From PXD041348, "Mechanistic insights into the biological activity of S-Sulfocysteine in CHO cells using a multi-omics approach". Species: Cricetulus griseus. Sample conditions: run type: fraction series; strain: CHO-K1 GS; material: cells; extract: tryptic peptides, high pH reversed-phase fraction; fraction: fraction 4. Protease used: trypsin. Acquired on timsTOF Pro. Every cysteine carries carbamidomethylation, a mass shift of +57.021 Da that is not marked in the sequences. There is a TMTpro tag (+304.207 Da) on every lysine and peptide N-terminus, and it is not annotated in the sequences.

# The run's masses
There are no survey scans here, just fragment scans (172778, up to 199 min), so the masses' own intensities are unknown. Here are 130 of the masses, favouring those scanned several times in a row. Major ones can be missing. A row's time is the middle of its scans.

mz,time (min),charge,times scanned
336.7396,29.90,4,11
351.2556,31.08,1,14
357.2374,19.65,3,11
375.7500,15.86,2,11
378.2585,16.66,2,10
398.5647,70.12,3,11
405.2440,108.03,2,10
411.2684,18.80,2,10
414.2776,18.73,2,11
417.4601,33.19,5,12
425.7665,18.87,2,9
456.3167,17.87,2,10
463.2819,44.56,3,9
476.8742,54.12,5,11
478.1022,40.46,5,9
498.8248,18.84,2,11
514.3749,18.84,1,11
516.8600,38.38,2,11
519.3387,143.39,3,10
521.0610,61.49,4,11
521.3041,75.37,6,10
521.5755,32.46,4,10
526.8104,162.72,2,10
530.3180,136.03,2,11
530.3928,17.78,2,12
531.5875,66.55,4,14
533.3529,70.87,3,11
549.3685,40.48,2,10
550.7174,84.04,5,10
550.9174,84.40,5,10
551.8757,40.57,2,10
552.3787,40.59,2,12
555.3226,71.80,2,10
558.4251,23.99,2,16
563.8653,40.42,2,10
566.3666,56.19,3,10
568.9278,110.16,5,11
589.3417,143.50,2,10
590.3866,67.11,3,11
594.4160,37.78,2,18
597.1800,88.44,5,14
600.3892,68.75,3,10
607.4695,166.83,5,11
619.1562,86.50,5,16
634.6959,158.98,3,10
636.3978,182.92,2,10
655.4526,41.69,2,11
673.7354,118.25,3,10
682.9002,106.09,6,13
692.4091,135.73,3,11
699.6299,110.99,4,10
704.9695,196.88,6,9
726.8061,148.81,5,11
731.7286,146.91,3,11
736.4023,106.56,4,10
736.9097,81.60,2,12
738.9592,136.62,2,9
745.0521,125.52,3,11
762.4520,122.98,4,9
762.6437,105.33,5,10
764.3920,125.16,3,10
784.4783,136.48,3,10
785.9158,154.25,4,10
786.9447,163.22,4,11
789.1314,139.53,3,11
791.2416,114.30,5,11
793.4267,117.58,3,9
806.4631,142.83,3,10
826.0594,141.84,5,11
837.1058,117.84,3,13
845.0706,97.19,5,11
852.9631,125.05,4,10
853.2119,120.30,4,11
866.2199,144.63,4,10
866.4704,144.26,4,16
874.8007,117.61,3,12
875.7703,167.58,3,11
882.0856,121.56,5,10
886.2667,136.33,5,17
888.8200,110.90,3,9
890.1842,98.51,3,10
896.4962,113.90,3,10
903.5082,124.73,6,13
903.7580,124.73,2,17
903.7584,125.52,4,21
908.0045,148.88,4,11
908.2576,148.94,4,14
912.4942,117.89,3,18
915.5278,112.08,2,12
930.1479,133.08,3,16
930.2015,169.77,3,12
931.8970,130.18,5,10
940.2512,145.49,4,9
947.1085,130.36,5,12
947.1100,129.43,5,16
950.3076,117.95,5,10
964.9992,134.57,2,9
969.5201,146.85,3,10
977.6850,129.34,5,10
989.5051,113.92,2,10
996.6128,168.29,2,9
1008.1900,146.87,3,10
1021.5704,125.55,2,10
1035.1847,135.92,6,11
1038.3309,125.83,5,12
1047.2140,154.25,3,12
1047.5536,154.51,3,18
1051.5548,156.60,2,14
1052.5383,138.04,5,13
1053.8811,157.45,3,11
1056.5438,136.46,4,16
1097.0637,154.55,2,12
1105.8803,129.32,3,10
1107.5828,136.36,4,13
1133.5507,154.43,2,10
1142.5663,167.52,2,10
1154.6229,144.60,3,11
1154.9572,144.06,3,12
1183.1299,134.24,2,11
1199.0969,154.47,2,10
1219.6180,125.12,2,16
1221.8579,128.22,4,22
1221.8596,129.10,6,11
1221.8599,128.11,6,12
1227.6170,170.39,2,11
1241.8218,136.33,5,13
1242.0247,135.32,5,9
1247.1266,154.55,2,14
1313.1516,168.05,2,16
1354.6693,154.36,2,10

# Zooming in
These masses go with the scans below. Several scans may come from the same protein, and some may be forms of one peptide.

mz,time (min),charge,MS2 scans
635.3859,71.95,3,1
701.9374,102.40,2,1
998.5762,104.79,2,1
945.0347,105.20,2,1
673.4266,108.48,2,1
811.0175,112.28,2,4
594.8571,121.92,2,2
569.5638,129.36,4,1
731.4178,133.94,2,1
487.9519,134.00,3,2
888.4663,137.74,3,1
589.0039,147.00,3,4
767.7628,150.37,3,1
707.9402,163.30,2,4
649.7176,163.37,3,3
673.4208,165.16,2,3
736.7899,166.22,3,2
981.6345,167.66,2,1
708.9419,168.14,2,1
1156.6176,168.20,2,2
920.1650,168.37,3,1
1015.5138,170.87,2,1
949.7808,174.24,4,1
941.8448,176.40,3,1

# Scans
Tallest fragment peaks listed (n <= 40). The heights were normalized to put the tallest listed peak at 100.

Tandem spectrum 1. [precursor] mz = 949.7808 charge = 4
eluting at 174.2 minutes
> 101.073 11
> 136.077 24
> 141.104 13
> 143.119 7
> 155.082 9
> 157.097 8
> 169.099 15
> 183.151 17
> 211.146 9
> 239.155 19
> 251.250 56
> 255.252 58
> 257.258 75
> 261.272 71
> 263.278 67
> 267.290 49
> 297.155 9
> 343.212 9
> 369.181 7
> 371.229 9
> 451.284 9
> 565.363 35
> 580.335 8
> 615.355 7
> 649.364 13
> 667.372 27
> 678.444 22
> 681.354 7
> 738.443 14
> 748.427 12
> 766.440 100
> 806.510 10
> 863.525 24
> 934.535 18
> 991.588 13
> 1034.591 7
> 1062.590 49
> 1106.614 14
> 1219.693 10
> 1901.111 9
Ions assigned: 766.440 (b4); 1062.590 (b7); 565.363 (y2); 667.372 (b3); 136.077 (immonium Y); 863.525 (y5); 678.444 (y3); 934.535 (b6); 183.151 (PL-CO internal); 1106.614 (y7); 738.443 (a4); 991.588 (y6); 649.364 (b3-H2O); 748.427 (b4-H2O); 806.510 (y4); 1219.693 (y8); 211.146 (PL internal); 297.155 (PAQ internal); 155.082 (PG internal); 580.335 (b2); 1034.591 (a7)
ID: FQSVPAQPGQTSPLLQYFGILLDQGQLNK - 0.90

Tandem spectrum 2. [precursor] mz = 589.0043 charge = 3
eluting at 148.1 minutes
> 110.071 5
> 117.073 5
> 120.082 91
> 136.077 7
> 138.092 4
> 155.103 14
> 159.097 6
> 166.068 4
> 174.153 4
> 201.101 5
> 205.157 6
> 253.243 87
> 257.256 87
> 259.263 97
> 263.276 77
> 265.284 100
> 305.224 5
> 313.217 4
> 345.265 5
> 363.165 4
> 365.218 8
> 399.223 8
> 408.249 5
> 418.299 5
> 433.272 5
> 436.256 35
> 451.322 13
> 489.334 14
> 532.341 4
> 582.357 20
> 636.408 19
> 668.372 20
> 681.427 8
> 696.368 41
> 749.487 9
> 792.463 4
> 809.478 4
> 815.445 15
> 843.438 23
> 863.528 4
Ions assigned: 120.082 (immonium F); 696.368 (b3); 436.256 (b1); 843.438 (b4); 668.372 (a3); 582.357 (y2); 815.445 (a4); 451.322 (y1); 681.427 (y3); 136.077 (immonium Y); 809.478 (y4); 792.463 (y4-NH3)
ID: MPYFIQVMK - 0.99

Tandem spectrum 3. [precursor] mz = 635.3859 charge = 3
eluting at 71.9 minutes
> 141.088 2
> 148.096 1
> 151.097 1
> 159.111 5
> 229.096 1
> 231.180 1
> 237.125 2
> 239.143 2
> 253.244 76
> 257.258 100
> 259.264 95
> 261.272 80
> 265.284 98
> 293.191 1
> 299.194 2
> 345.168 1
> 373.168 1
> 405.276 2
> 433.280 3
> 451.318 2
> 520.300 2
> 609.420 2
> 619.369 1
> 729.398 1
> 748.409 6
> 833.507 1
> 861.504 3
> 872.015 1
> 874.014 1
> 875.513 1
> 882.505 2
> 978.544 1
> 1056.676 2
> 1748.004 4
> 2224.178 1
Ions assigned: 748.409 (b4); 861.504 (b5); 433.280 (b1); 405.276 (a1); 451.318 (y1); 520.300 (b2); 619.369 (b3)
ID: QSVELCKK - 0.90

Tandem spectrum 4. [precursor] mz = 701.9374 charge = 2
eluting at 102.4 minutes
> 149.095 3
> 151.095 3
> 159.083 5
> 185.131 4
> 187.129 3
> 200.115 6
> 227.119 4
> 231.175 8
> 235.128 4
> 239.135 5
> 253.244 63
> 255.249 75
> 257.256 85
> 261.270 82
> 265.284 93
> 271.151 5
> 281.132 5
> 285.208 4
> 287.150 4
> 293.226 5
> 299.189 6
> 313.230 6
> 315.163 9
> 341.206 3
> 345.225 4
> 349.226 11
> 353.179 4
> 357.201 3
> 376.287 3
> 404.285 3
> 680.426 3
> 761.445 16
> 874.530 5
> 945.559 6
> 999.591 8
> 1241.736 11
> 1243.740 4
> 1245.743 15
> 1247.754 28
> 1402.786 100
Ions assigned: 761.445 (b5); 999.591 (y10); 945.559 (b7); 874.530 (b6); 345.225 (y3); 404.285 (b1); 376.287 (a1)
ID: VGTAQLALVAR - 0.90

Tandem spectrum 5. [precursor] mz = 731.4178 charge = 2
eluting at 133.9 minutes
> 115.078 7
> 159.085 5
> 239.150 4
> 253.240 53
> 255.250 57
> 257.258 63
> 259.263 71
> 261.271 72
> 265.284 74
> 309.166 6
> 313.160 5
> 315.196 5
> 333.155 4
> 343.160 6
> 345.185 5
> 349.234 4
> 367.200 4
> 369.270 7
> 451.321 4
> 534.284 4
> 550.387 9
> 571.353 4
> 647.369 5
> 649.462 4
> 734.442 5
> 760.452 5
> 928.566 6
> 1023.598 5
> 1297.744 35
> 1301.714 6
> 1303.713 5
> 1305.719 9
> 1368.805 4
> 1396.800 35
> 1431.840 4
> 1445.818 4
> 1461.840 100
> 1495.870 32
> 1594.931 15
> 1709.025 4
Ions assigned: 1461.840 (prec); 928.566 (y8); 760.452 (b4); 647.369 (b3); 534.284 (b2); 571.353 (y5)
ID: NDLLMVLSPR - 0.35; or another sequence or form - 0.65

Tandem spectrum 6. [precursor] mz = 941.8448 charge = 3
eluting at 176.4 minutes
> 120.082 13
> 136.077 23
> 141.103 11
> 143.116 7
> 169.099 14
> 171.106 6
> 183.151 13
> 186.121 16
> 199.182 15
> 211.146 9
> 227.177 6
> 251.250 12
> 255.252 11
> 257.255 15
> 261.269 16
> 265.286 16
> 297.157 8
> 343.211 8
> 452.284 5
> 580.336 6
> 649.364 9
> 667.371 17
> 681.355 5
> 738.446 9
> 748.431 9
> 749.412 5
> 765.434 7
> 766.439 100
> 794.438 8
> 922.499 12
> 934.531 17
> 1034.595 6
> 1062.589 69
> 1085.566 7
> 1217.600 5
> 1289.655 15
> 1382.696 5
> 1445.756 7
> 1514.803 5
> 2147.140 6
Compared with scan 1, the neutral mass is about 972.58 Da lighter. Shared peaks include scan 1's b2, b3, b4, b6 and b7.
Ions assigned: 766.439 (b4); 1062.589 (b7); 136.077 (immonium Y); 934.531 (b6); 667.371 (b3); 199.182 (LL-CO internal); 120.082 (immonium F); 748.431 (b4-H2O); 738.446 (a4); 649.364 (b3-H2O); 297.157 (PAQ internal); 1445.756 (b11); 1034.595 (a7); 580.336 (b2); 2147.140 (b17); 227.177 (LL internal); 749.412 (b4-NH3); 1514.803 (b12-H2O); 452.284 (b1)
ID: FQSVPAQPGQTSPLLQYFGILLD - 0.90

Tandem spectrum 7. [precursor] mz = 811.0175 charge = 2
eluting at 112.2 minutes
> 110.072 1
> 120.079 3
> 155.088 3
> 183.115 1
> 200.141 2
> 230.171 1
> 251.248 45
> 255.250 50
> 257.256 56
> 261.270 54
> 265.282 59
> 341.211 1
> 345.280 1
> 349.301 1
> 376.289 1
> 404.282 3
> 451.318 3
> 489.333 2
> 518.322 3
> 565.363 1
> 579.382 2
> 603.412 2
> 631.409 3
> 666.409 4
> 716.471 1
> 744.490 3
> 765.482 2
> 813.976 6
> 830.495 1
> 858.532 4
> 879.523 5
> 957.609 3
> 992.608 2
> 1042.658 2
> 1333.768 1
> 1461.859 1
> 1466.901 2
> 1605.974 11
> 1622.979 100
Ions assigned: 451.318 (y1); 489.333 (b2); 579.382 (y2); 1042.658 (b7); 716.471 (b4); 830.495 (b5)
ID: LAVQNLVQK - 0.90

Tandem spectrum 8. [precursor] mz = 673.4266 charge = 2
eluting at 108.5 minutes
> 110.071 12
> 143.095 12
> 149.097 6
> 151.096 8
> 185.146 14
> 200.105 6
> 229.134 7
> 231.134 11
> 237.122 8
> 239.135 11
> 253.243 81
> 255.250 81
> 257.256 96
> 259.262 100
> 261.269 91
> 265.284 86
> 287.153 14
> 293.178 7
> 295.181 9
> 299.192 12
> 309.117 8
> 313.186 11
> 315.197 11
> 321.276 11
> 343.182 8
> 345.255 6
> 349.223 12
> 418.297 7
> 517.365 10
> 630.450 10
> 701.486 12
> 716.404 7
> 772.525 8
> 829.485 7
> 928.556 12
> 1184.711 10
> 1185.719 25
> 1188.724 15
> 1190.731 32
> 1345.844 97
Ions assigned: 1345.844 (prec); 928.556 (y9); 701.486 (b4); 630.450 (b3); 517.365 (b2); 772.525 (b5); 418.297 (b1); 716.404 (y7); 829.485 (y8)
ID: IVLAAQAISR - 0.85; or another sequence or form - 0.15

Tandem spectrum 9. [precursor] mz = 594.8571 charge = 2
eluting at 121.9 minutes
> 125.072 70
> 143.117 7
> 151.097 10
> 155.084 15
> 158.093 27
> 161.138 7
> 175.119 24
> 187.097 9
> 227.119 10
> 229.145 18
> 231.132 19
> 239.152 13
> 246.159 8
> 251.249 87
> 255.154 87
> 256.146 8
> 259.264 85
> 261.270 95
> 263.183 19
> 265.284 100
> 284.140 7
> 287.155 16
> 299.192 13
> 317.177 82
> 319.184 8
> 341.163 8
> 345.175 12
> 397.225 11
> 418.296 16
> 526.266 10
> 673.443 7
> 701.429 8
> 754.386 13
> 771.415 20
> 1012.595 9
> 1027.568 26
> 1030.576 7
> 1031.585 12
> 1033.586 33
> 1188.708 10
Ions assigned: 158.093 (y1-NH3); 175.119 (y1); 771.415 (y6); 418.296 (b1); 754.386 (y6-NH3); 1188.708 (prec); 701.429 (b3); 246.159 (y2); 673.443 (a3)
ID: LPWLEAR - 0.50; or another sequence or form - 0.50

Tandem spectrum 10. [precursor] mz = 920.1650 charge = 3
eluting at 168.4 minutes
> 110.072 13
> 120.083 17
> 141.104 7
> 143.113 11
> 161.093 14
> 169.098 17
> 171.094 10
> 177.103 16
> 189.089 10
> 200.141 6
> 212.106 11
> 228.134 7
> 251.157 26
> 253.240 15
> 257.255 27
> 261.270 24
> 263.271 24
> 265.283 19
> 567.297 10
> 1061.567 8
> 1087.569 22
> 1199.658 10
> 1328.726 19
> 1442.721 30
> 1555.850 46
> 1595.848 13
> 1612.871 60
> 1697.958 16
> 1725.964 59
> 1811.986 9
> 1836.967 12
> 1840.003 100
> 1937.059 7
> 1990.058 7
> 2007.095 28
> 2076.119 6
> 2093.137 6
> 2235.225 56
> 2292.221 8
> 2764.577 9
Ions assigned: 1840.003 (b13); 1612.871 (b11); 1725.964 (b12); 2235.225 (b17); 1555.850 (b10); 1087.569 (b6); 1328.726 (b8); 120.083 (immonium F); 169.098 (PA internal); 1697.958 (a12); 110.072 (immonium H); 1595.848 (b11-NH3); 2292.221 (b18); 1061.567 (b16(2+)); 228.134 (NL internal); 1990.058 (b15-H2O); 1937.059 (b14); 200.141 (NL-CO internal)
ID: FQEHLQLQNLGINPANIGFSTL - 0.85; or another sequence or form - 0.15

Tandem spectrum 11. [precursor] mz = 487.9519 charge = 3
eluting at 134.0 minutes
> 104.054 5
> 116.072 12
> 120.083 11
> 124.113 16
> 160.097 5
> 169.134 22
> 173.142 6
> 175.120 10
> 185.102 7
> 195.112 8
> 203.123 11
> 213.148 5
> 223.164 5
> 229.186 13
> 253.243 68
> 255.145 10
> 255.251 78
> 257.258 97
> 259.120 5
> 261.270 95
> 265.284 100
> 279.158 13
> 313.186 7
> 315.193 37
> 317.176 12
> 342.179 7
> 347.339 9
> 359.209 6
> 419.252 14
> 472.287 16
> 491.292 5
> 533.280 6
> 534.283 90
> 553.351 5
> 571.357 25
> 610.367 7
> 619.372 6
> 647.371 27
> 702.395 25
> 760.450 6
Ions assigned: 534.283 (b2); 647.371 (b3); 571.357 (y5); 702.395 (y6); 472.287 (y4); 419.252 (b1); 255.145 (y2-NH3); 175.120 (y1); 342.179 (y3-NH3); 359.209 (y3); 619.372 (a3); 760.450 (b4); 553.351 (y5-H2O); 104.054 (immonium M)
ID: NDLLMVLSPR - 0.99

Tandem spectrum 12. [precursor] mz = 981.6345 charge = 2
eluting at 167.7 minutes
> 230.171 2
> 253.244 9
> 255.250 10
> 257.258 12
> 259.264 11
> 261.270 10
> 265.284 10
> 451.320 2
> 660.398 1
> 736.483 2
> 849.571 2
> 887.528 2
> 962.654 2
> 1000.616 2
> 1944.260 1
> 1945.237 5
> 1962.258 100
Ions assigned: 1962.258 (prec); 1000.616 (b6); 887.528 (b5); 736.483 (y4); 849.571 (y5); 451.320 (y1); 962.654 (y6); 660.398 (b3)
ID: NLQNLLILTAIK - 0.90

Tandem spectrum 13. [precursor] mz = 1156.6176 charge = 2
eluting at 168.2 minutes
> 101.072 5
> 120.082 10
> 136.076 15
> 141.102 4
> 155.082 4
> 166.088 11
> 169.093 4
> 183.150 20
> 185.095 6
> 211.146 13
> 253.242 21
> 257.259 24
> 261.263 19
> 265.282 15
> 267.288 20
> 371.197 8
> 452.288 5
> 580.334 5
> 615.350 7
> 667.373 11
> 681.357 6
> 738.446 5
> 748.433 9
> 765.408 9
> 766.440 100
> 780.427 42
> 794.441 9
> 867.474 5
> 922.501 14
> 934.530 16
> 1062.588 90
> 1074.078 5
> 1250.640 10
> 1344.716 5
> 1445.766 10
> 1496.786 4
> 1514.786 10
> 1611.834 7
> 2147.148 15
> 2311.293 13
Against scan 6, this peptide measures about 511.29 Da lighter. Shared peaks include scan 6's b2, b3, b4, b6, b7, b11 and b17.
Ions assigned: 766.440 (b4); 1062.588 (b7); 780.427 (y6); 934.530 (b6); 2147.148 (b17); 136.076 (immonium Y); 166.088 (y1); 667.373 (b3); 1250.640 (y11); 1514.786 (b12-H2O); 120.082 (immonium F); 1445.766 (b11); 748.433 (b4-H2O); 1611.834 (b13-H2O); 615.350 (PLLQY internal); 738.446 (a4); 452.288 (PLLQ internal); 1344.716 (b10); 101.072 (immonium Q); 580.334 (b2); 155.082 (PG internal)
ID: FQSVPAQPGQTSPLLQYF - 0.99

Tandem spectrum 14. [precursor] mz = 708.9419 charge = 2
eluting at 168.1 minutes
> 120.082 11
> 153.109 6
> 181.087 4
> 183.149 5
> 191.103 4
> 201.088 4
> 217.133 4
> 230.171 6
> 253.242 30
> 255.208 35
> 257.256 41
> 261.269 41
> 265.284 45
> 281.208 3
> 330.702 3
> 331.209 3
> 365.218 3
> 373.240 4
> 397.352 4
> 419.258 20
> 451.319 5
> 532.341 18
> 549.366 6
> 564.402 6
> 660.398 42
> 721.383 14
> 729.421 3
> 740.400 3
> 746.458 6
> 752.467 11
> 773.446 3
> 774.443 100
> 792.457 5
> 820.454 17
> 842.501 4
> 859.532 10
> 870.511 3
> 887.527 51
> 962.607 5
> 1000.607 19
Relative to scan 12, the neutral mass is about 545.39 Da lighter. The peaks in common include scan 12's b3, b5 and b6. Moved by the same mass: scan 12's y4 to 191.103 (y2 here).
Ions assigned: 774.443 (b4); 887.527 (b5); 660.398 (b3); 419.258 (b1); 1000.607 (b6); 532.341 (b2); 859.532 (a5); 191.103 (y2)
ID: NLQNLLILTA - 0.99

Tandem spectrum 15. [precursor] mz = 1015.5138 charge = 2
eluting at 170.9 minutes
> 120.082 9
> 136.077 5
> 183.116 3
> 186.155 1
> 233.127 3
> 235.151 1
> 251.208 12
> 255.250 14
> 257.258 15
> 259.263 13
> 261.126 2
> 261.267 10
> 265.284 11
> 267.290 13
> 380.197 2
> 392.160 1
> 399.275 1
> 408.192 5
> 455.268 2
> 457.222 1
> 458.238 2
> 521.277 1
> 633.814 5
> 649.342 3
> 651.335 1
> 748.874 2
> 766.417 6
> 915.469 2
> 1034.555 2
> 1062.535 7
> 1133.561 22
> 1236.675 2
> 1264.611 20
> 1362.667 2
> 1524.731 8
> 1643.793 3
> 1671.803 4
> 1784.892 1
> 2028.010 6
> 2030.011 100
Ions assigned: 2030.011 (prec); 1133.561 (b7); 1264.611 (b8); 120.082 (immonium F); 1524.731 (b10); 1062.535 (b6); 766.417 (y6); 408.192 (PYF internal); 136.077 (immonium Y); 1671.803 (b11); 915.469 (b5); 521.277 (PYFI internal); 1784.892 (b12)
ID: HNIMDFAMPYFIQV - 0.99

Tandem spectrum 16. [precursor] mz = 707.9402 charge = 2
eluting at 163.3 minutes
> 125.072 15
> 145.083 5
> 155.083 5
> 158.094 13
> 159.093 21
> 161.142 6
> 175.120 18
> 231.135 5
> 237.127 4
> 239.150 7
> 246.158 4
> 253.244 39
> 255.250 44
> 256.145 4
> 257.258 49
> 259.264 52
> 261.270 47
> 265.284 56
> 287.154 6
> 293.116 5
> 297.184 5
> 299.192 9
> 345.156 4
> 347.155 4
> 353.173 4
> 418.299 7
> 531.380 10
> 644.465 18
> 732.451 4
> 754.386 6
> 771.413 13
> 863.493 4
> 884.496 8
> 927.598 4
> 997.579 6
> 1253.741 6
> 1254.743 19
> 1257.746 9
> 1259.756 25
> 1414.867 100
Ions assigned: 1414.867 (prec); 159.093 (immonium W); 175.120 (y1); 644.465 (b3); 158.094 (y1-NH3); 771.413 (y6); 531.380 (b2); 884.496 (y7); 418.299 (b1); 754.386 (y6-NH3); 997.579 (y8); 927.598 (b5); 246.158 (y2)
ID: LLLPWLEAR - 0.99

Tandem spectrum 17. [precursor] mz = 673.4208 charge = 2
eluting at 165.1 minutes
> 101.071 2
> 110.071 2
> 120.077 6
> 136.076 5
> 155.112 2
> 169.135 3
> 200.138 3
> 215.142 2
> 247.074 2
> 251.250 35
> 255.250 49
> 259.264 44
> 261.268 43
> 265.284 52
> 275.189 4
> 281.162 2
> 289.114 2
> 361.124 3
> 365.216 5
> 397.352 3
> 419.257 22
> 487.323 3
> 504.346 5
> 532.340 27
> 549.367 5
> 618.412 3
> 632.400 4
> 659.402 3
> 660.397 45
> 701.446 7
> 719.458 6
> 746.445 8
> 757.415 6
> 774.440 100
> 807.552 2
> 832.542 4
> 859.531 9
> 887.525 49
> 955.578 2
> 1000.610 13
Against scan 14, the neutral mass is about 71.04 Da lighter. Recurring here: scan 14's b1, b2, b3, b4, b5 and b6.
Ions assigned: 774.440 (b4); 887.525 (b5); 660.397 (b3); 532.340 (b2); 419.257 (b1); 1000.610 (b6); 859.531 (a5); 746.445 (a4); 757.415 (b4-NH3); 504.346 (a2); 632.400 (a3); 101.071 (immonium Q)
ID: NLQNLLILT - 0.98

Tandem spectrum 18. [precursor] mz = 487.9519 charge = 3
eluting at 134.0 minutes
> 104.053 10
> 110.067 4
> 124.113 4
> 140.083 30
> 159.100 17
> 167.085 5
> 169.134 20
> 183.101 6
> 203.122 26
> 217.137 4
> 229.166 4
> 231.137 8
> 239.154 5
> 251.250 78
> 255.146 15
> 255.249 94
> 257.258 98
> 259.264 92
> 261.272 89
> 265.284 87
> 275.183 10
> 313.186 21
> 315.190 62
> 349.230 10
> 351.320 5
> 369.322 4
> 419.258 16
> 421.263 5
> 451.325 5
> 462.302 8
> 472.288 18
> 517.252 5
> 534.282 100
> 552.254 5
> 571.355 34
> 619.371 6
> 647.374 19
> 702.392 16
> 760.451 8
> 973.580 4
Same precursor as scan 11 and at about the same time. Recurring here: scan 11's b1, b2, b3, b4, y4, y5 and y6.
Ions assigned: 534.282 (b2); 571.355 (y5); 647.374 (b3); 472.288 (y4); 702.392 (y6); 419.258 (b1); 255.146 (y2-NH3); 104.053 (immonium M); 760.451 (b4); 619.371 (a3); 517.252 (b2-NH3)
ID: NDLLMVLSPR - 0.99

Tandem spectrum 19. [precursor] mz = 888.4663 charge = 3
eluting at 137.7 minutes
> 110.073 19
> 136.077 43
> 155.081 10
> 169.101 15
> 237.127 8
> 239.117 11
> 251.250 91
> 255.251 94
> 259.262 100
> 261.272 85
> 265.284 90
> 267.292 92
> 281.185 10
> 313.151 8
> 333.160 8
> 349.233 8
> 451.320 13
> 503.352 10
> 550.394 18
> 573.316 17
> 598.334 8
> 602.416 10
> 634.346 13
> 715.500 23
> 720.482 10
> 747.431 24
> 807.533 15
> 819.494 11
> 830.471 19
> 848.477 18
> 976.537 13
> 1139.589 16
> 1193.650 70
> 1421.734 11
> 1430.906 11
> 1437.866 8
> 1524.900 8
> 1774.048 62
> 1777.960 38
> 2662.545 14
Ions assigned: 1193.650 (y11); 136.077 (immonium Y); 747.431 (b4); 830.471 (b5-H2O); 110.073 (immonium H); 848.477 (b5); 573.316 (y5); 1139.589 (b7); 976.537 (b6); 634.346 (b3)
ID: QNSLTQYMSIPSSVIHPAMVR - 0.90

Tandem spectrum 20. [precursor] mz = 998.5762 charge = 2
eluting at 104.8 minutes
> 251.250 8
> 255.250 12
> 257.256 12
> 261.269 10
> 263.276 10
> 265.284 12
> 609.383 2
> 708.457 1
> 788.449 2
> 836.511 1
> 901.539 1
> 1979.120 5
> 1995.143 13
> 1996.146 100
Ions assigned: 1996.146 (prec); 788.449 (b4); 609.383 (y3); 708.457 (y4); 836.511 (y5); 901.539 (b5)
ID: QNLQICVQVASK - 0.90

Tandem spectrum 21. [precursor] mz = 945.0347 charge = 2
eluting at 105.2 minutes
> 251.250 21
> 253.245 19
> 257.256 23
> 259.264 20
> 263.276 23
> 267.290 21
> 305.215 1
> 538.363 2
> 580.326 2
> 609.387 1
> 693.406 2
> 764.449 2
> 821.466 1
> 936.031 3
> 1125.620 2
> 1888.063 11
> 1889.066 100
Ions assigned: 1889.066 (prec); 936.031 (prec-H2O(2+)); 580.326 (b3); 1125.620 (y8); 764.449 (b5); 693.406 (b4); 821.466 (b6); 609.387 (y3); 305.215 (intact tag)
ID: STSLAGMSQLASK - 0.90

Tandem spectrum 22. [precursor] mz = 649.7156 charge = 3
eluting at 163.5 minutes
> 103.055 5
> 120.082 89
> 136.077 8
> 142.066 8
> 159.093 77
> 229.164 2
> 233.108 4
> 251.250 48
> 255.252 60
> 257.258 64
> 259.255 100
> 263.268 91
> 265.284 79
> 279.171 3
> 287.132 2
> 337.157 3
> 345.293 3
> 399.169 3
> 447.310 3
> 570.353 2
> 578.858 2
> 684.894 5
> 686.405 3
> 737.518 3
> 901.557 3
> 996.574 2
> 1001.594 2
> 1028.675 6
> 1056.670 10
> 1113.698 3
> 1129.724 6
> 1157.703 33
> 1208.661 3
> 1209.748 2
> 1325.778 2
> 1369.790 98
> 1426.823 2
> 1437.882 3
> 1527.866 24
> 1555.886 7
Ions assigned: 1369.790 (b7); 120.082 (immonium F); 159.093 (immonium W); 1157.703 (b5); 1056.670 (b4); 136.077 (immonium Y); 1555.886 (b8); 1028.675 (a4); 1129.724 (a5); 279.171 (y2); 737.518 (b1); 447.310 (b3(2+)); 399.169 (PDW internal); 570.353 (b5-H2O(2+))
ID: KVGYTPDWIFL - 0.99

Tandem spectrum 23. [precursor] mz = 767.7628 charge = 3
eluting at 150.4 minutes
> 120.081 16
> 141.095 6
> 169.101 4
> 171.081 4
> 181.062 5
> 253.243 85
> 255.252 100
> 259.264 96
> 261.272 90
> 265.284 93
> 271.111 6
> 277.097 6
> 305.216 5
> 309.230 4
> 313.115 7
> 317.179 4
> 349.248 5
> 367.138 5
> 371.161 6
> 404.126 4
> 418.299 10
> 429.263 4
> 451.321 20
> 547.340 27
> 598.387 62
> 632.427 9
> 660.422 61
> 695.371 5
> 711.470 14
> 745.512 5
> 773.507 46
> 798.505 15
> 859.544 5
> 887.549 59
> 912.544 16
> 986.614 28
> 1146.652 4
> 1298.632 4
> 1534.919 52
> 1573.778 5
Ions assigned: 598.387 (y2); 660.422 (b3); 887.549 (b5); 773.507 (b4); 986.614 (b6); 547.340 (b2); 451.321 (y1); 912.544 (y5); 120.081 (immonium F); 798.505 (y4); 711.470 (y3); 418.299 (b1); 632.427 (a3); 305.216 (intact tag); 1573.778 (b11-NH3); 745.512 (a4); 1146.652 (b7); 1298.632 (y8-NH3)
ID: LELINVCNENSLFK - 0.99

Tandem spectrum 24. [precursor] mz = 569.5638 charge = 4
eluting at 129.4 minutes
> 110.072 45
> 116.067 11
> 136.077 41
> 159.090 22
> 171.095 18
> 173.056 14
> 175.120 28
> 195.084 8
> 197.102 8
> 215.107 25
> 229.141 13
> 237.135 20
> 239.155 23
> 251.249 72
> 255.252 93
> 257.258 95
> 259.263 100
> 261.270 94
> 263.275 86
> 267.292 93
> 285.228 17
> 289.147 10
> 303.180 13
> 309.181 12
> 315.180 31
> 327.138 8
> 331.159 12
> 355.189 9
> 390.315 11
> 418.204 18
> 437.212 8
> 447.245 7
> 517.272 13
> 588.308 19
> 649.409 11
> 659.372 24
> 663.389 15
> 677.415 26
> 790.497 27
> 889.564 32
Ions assigned: 110.072 (immonium H); 136.077 (immonium Y); 889.564 (b6); 175.120 (y1); 790.497 (b5); 677.415 (b4); 588.308 (y6); 418.204 (y4); 663.389 (b10(2+)); 303.180 (y3); 517.272 (y5); 437.212 (HLGE internal)
ID: LASTLVHLGEYQAAVDGAR - 0.99

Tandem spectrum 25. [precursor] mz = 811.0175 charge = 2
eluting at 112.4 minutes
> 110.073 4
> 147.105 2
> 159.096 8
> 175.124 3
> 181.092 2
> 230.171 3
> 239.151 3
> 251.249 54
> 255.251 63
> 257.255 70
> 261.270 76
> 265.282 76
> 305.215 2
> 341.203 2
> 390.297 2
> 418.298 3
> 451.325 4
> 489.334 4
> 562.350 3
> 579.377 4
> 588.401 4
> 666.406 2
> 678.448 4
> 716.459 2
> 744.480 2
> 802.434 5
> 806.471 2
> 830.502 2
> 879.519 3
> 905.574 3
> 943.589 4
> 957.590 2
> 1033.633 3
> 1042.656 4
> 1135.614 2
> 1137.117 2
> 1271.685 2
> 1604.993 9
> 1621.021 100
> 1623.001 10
Same precursor as scan 7 and at about the same time. Recurring here: scan 7's b2, b4, b5, b7, y1 and y2.
Ions assigned: 1621.021 (prec); 489.334 (b2); 678.448 (y3); 588.401 (b3); 943.589 (b6); 579.377 (y2); 451.325 (y1); 1042.656 (b7); 562.350 (y2-NH3); 418.298 (b1); 1033.633 (y6); 905.574 (y5); 716.459 (b4); 830.502 (b5); 305.215 (intact tag)
ID: LAVQNLVQK - 0.90

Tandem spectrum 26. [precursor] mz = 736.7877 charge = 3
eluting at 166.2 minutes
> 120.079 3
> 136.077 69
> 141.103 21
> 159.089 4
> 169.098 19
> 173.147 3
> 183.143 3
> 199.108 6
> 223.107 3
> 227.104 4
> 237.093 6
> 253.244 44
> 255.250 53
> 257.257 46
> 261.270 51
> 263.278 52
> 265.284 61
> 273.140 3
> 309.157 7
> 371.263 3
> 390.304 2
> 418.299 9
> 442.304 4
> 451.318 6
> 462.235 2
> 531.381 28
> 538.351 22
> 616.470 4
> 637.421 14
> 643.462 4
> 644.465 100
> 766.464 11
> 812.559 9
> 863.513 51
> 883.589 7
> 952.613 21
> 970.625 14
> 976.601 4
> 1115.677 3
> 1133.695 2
Ions assigned: 644.465 (b3); 136.077 (immonium Y); 863.513 (y5); 531.381 (b2); 538.351 (y2); 952.613 (b7-H2O); 141.103 (PA-CO internal); 169.098 (PA internal); 637.421 (y3); 970.625 (b7); 766.464 (y4); 812.559 (b5); 418.299 (b1); 883.589 (b6); 199.108 (PE-CO internal); 451.318 (y1); 976.601 (y6); 227.104 (PE internal); 616.470 (a3); 1115.677 (b8-H2O); 1133.695 (b8); 390.304 (a1)
ID: LLIPAASYVLPEVSK - 0.99

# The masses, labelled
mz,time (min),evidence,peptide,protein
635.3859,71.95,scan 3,QSVELCKK,Clathrin heavy chain (G3HJ89)
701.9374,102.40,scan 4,VGTAQLALVAR,Eif2b4
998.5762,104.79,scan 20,QNLQICVQVASK,Clathrin heavy chain (G3HJ89)
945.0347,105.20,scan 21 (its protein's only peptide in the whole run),STSLAGMSQLASK,Cdkn2aip (rests on one peptide)
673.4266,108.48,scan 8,IVLAAQAISR,Eif2b4
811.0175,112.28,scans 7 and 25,LAVQNLVQK,Clathrin heavy chain (G3HJ89)
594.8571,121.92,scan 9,LPWLEAR (uncertain),"Clathrin heavy chain (G3HJ89), if the peptide is right"
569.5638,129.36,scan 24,LASTLVHLGEYQAAVDGAR,Clathrin heavy chain (G3HJ89)
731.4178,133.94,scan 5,NDLLMVLSPR (only a guess),"Clathrin heavy chain (G3HJ89), if the peptide is right"
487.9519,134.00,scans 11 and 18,NDLLMVLSPR,Clathrin heavy chain (G3HJ89)
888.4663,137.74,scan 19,QNSLTQYMSIPSSVIHPAMVR,Eif2b4
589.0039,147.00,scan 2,MPYFIQVMK,Clathrin heavy chain (G3HJ89)
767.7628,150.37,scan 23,LELINVCNENSLFK,Clathrin heavy chain (G3HJ89)
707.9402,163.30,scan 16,LLLPWLEAR,Clathrin heavy chain (G3HJ89)
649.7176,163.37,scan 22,KVGYTPDWIFL,Clathrin heavy chain (G3HJ89)
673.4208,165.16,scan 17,NLQNLLILT,Clathrin heavy chain (G3HJ89)
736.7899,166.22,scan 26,LLIPAASYVLPEVSK,Eif2b4
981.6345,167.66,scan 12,NLQNLLILTAIK,Clathrin heavy chain (G3HJ89)
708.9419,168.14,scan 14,NLQNLLILTA,Clathrin heavy chain (G3HJ89)
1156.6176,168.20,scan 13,FQSVPAQPGQTSPLLQYF,Clathrin heavy chain (G3HJ89)
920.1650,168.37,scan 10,FQEHLQLQNLGINPANIGFSTL,Clathrin heavy chain (G3HJ89)
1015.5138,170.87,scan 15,HNIMDFAMPYFIQV,Clathrin heavy chain (G3HJ89)
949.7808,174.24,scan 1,FQSVPAQPGQTSPLLQYFGILLDQGQLNK,Clathrin heavy chain (G3HJ89)
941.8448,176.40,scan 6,FQSVPAQPGQTSPLLQYFGILLD,Clathrin heavy chain (G3HJ89)

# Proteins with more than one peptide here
- Scans 1, 2, 3, 6, 7, 10, 11, 12, 13, 14, 15, 16, 17, 18, 20, 22, 23, 24 and 25: 17 peptides of Clathrin heavy chain (I79_010729, G3HJ89). These scans cover residues 9-30, 401-429, 507-517, 677-688, 857-865, 928-941, 1023-1034, 1227-1245, 1420-1429, 1523-1530, 1589-1604 and 1800-1808 of its 1960 residues. Scans 5 and 9 may belong here too.
- Scans 4, 8, 19 and 26: 4 peptides of Translation initiation factor eIF2B subunit delta (Eif2b4, A0A8C2MHI5). These scans cover residues 211-231, 334-343, 408-422 and 440-450 of its 545 residues.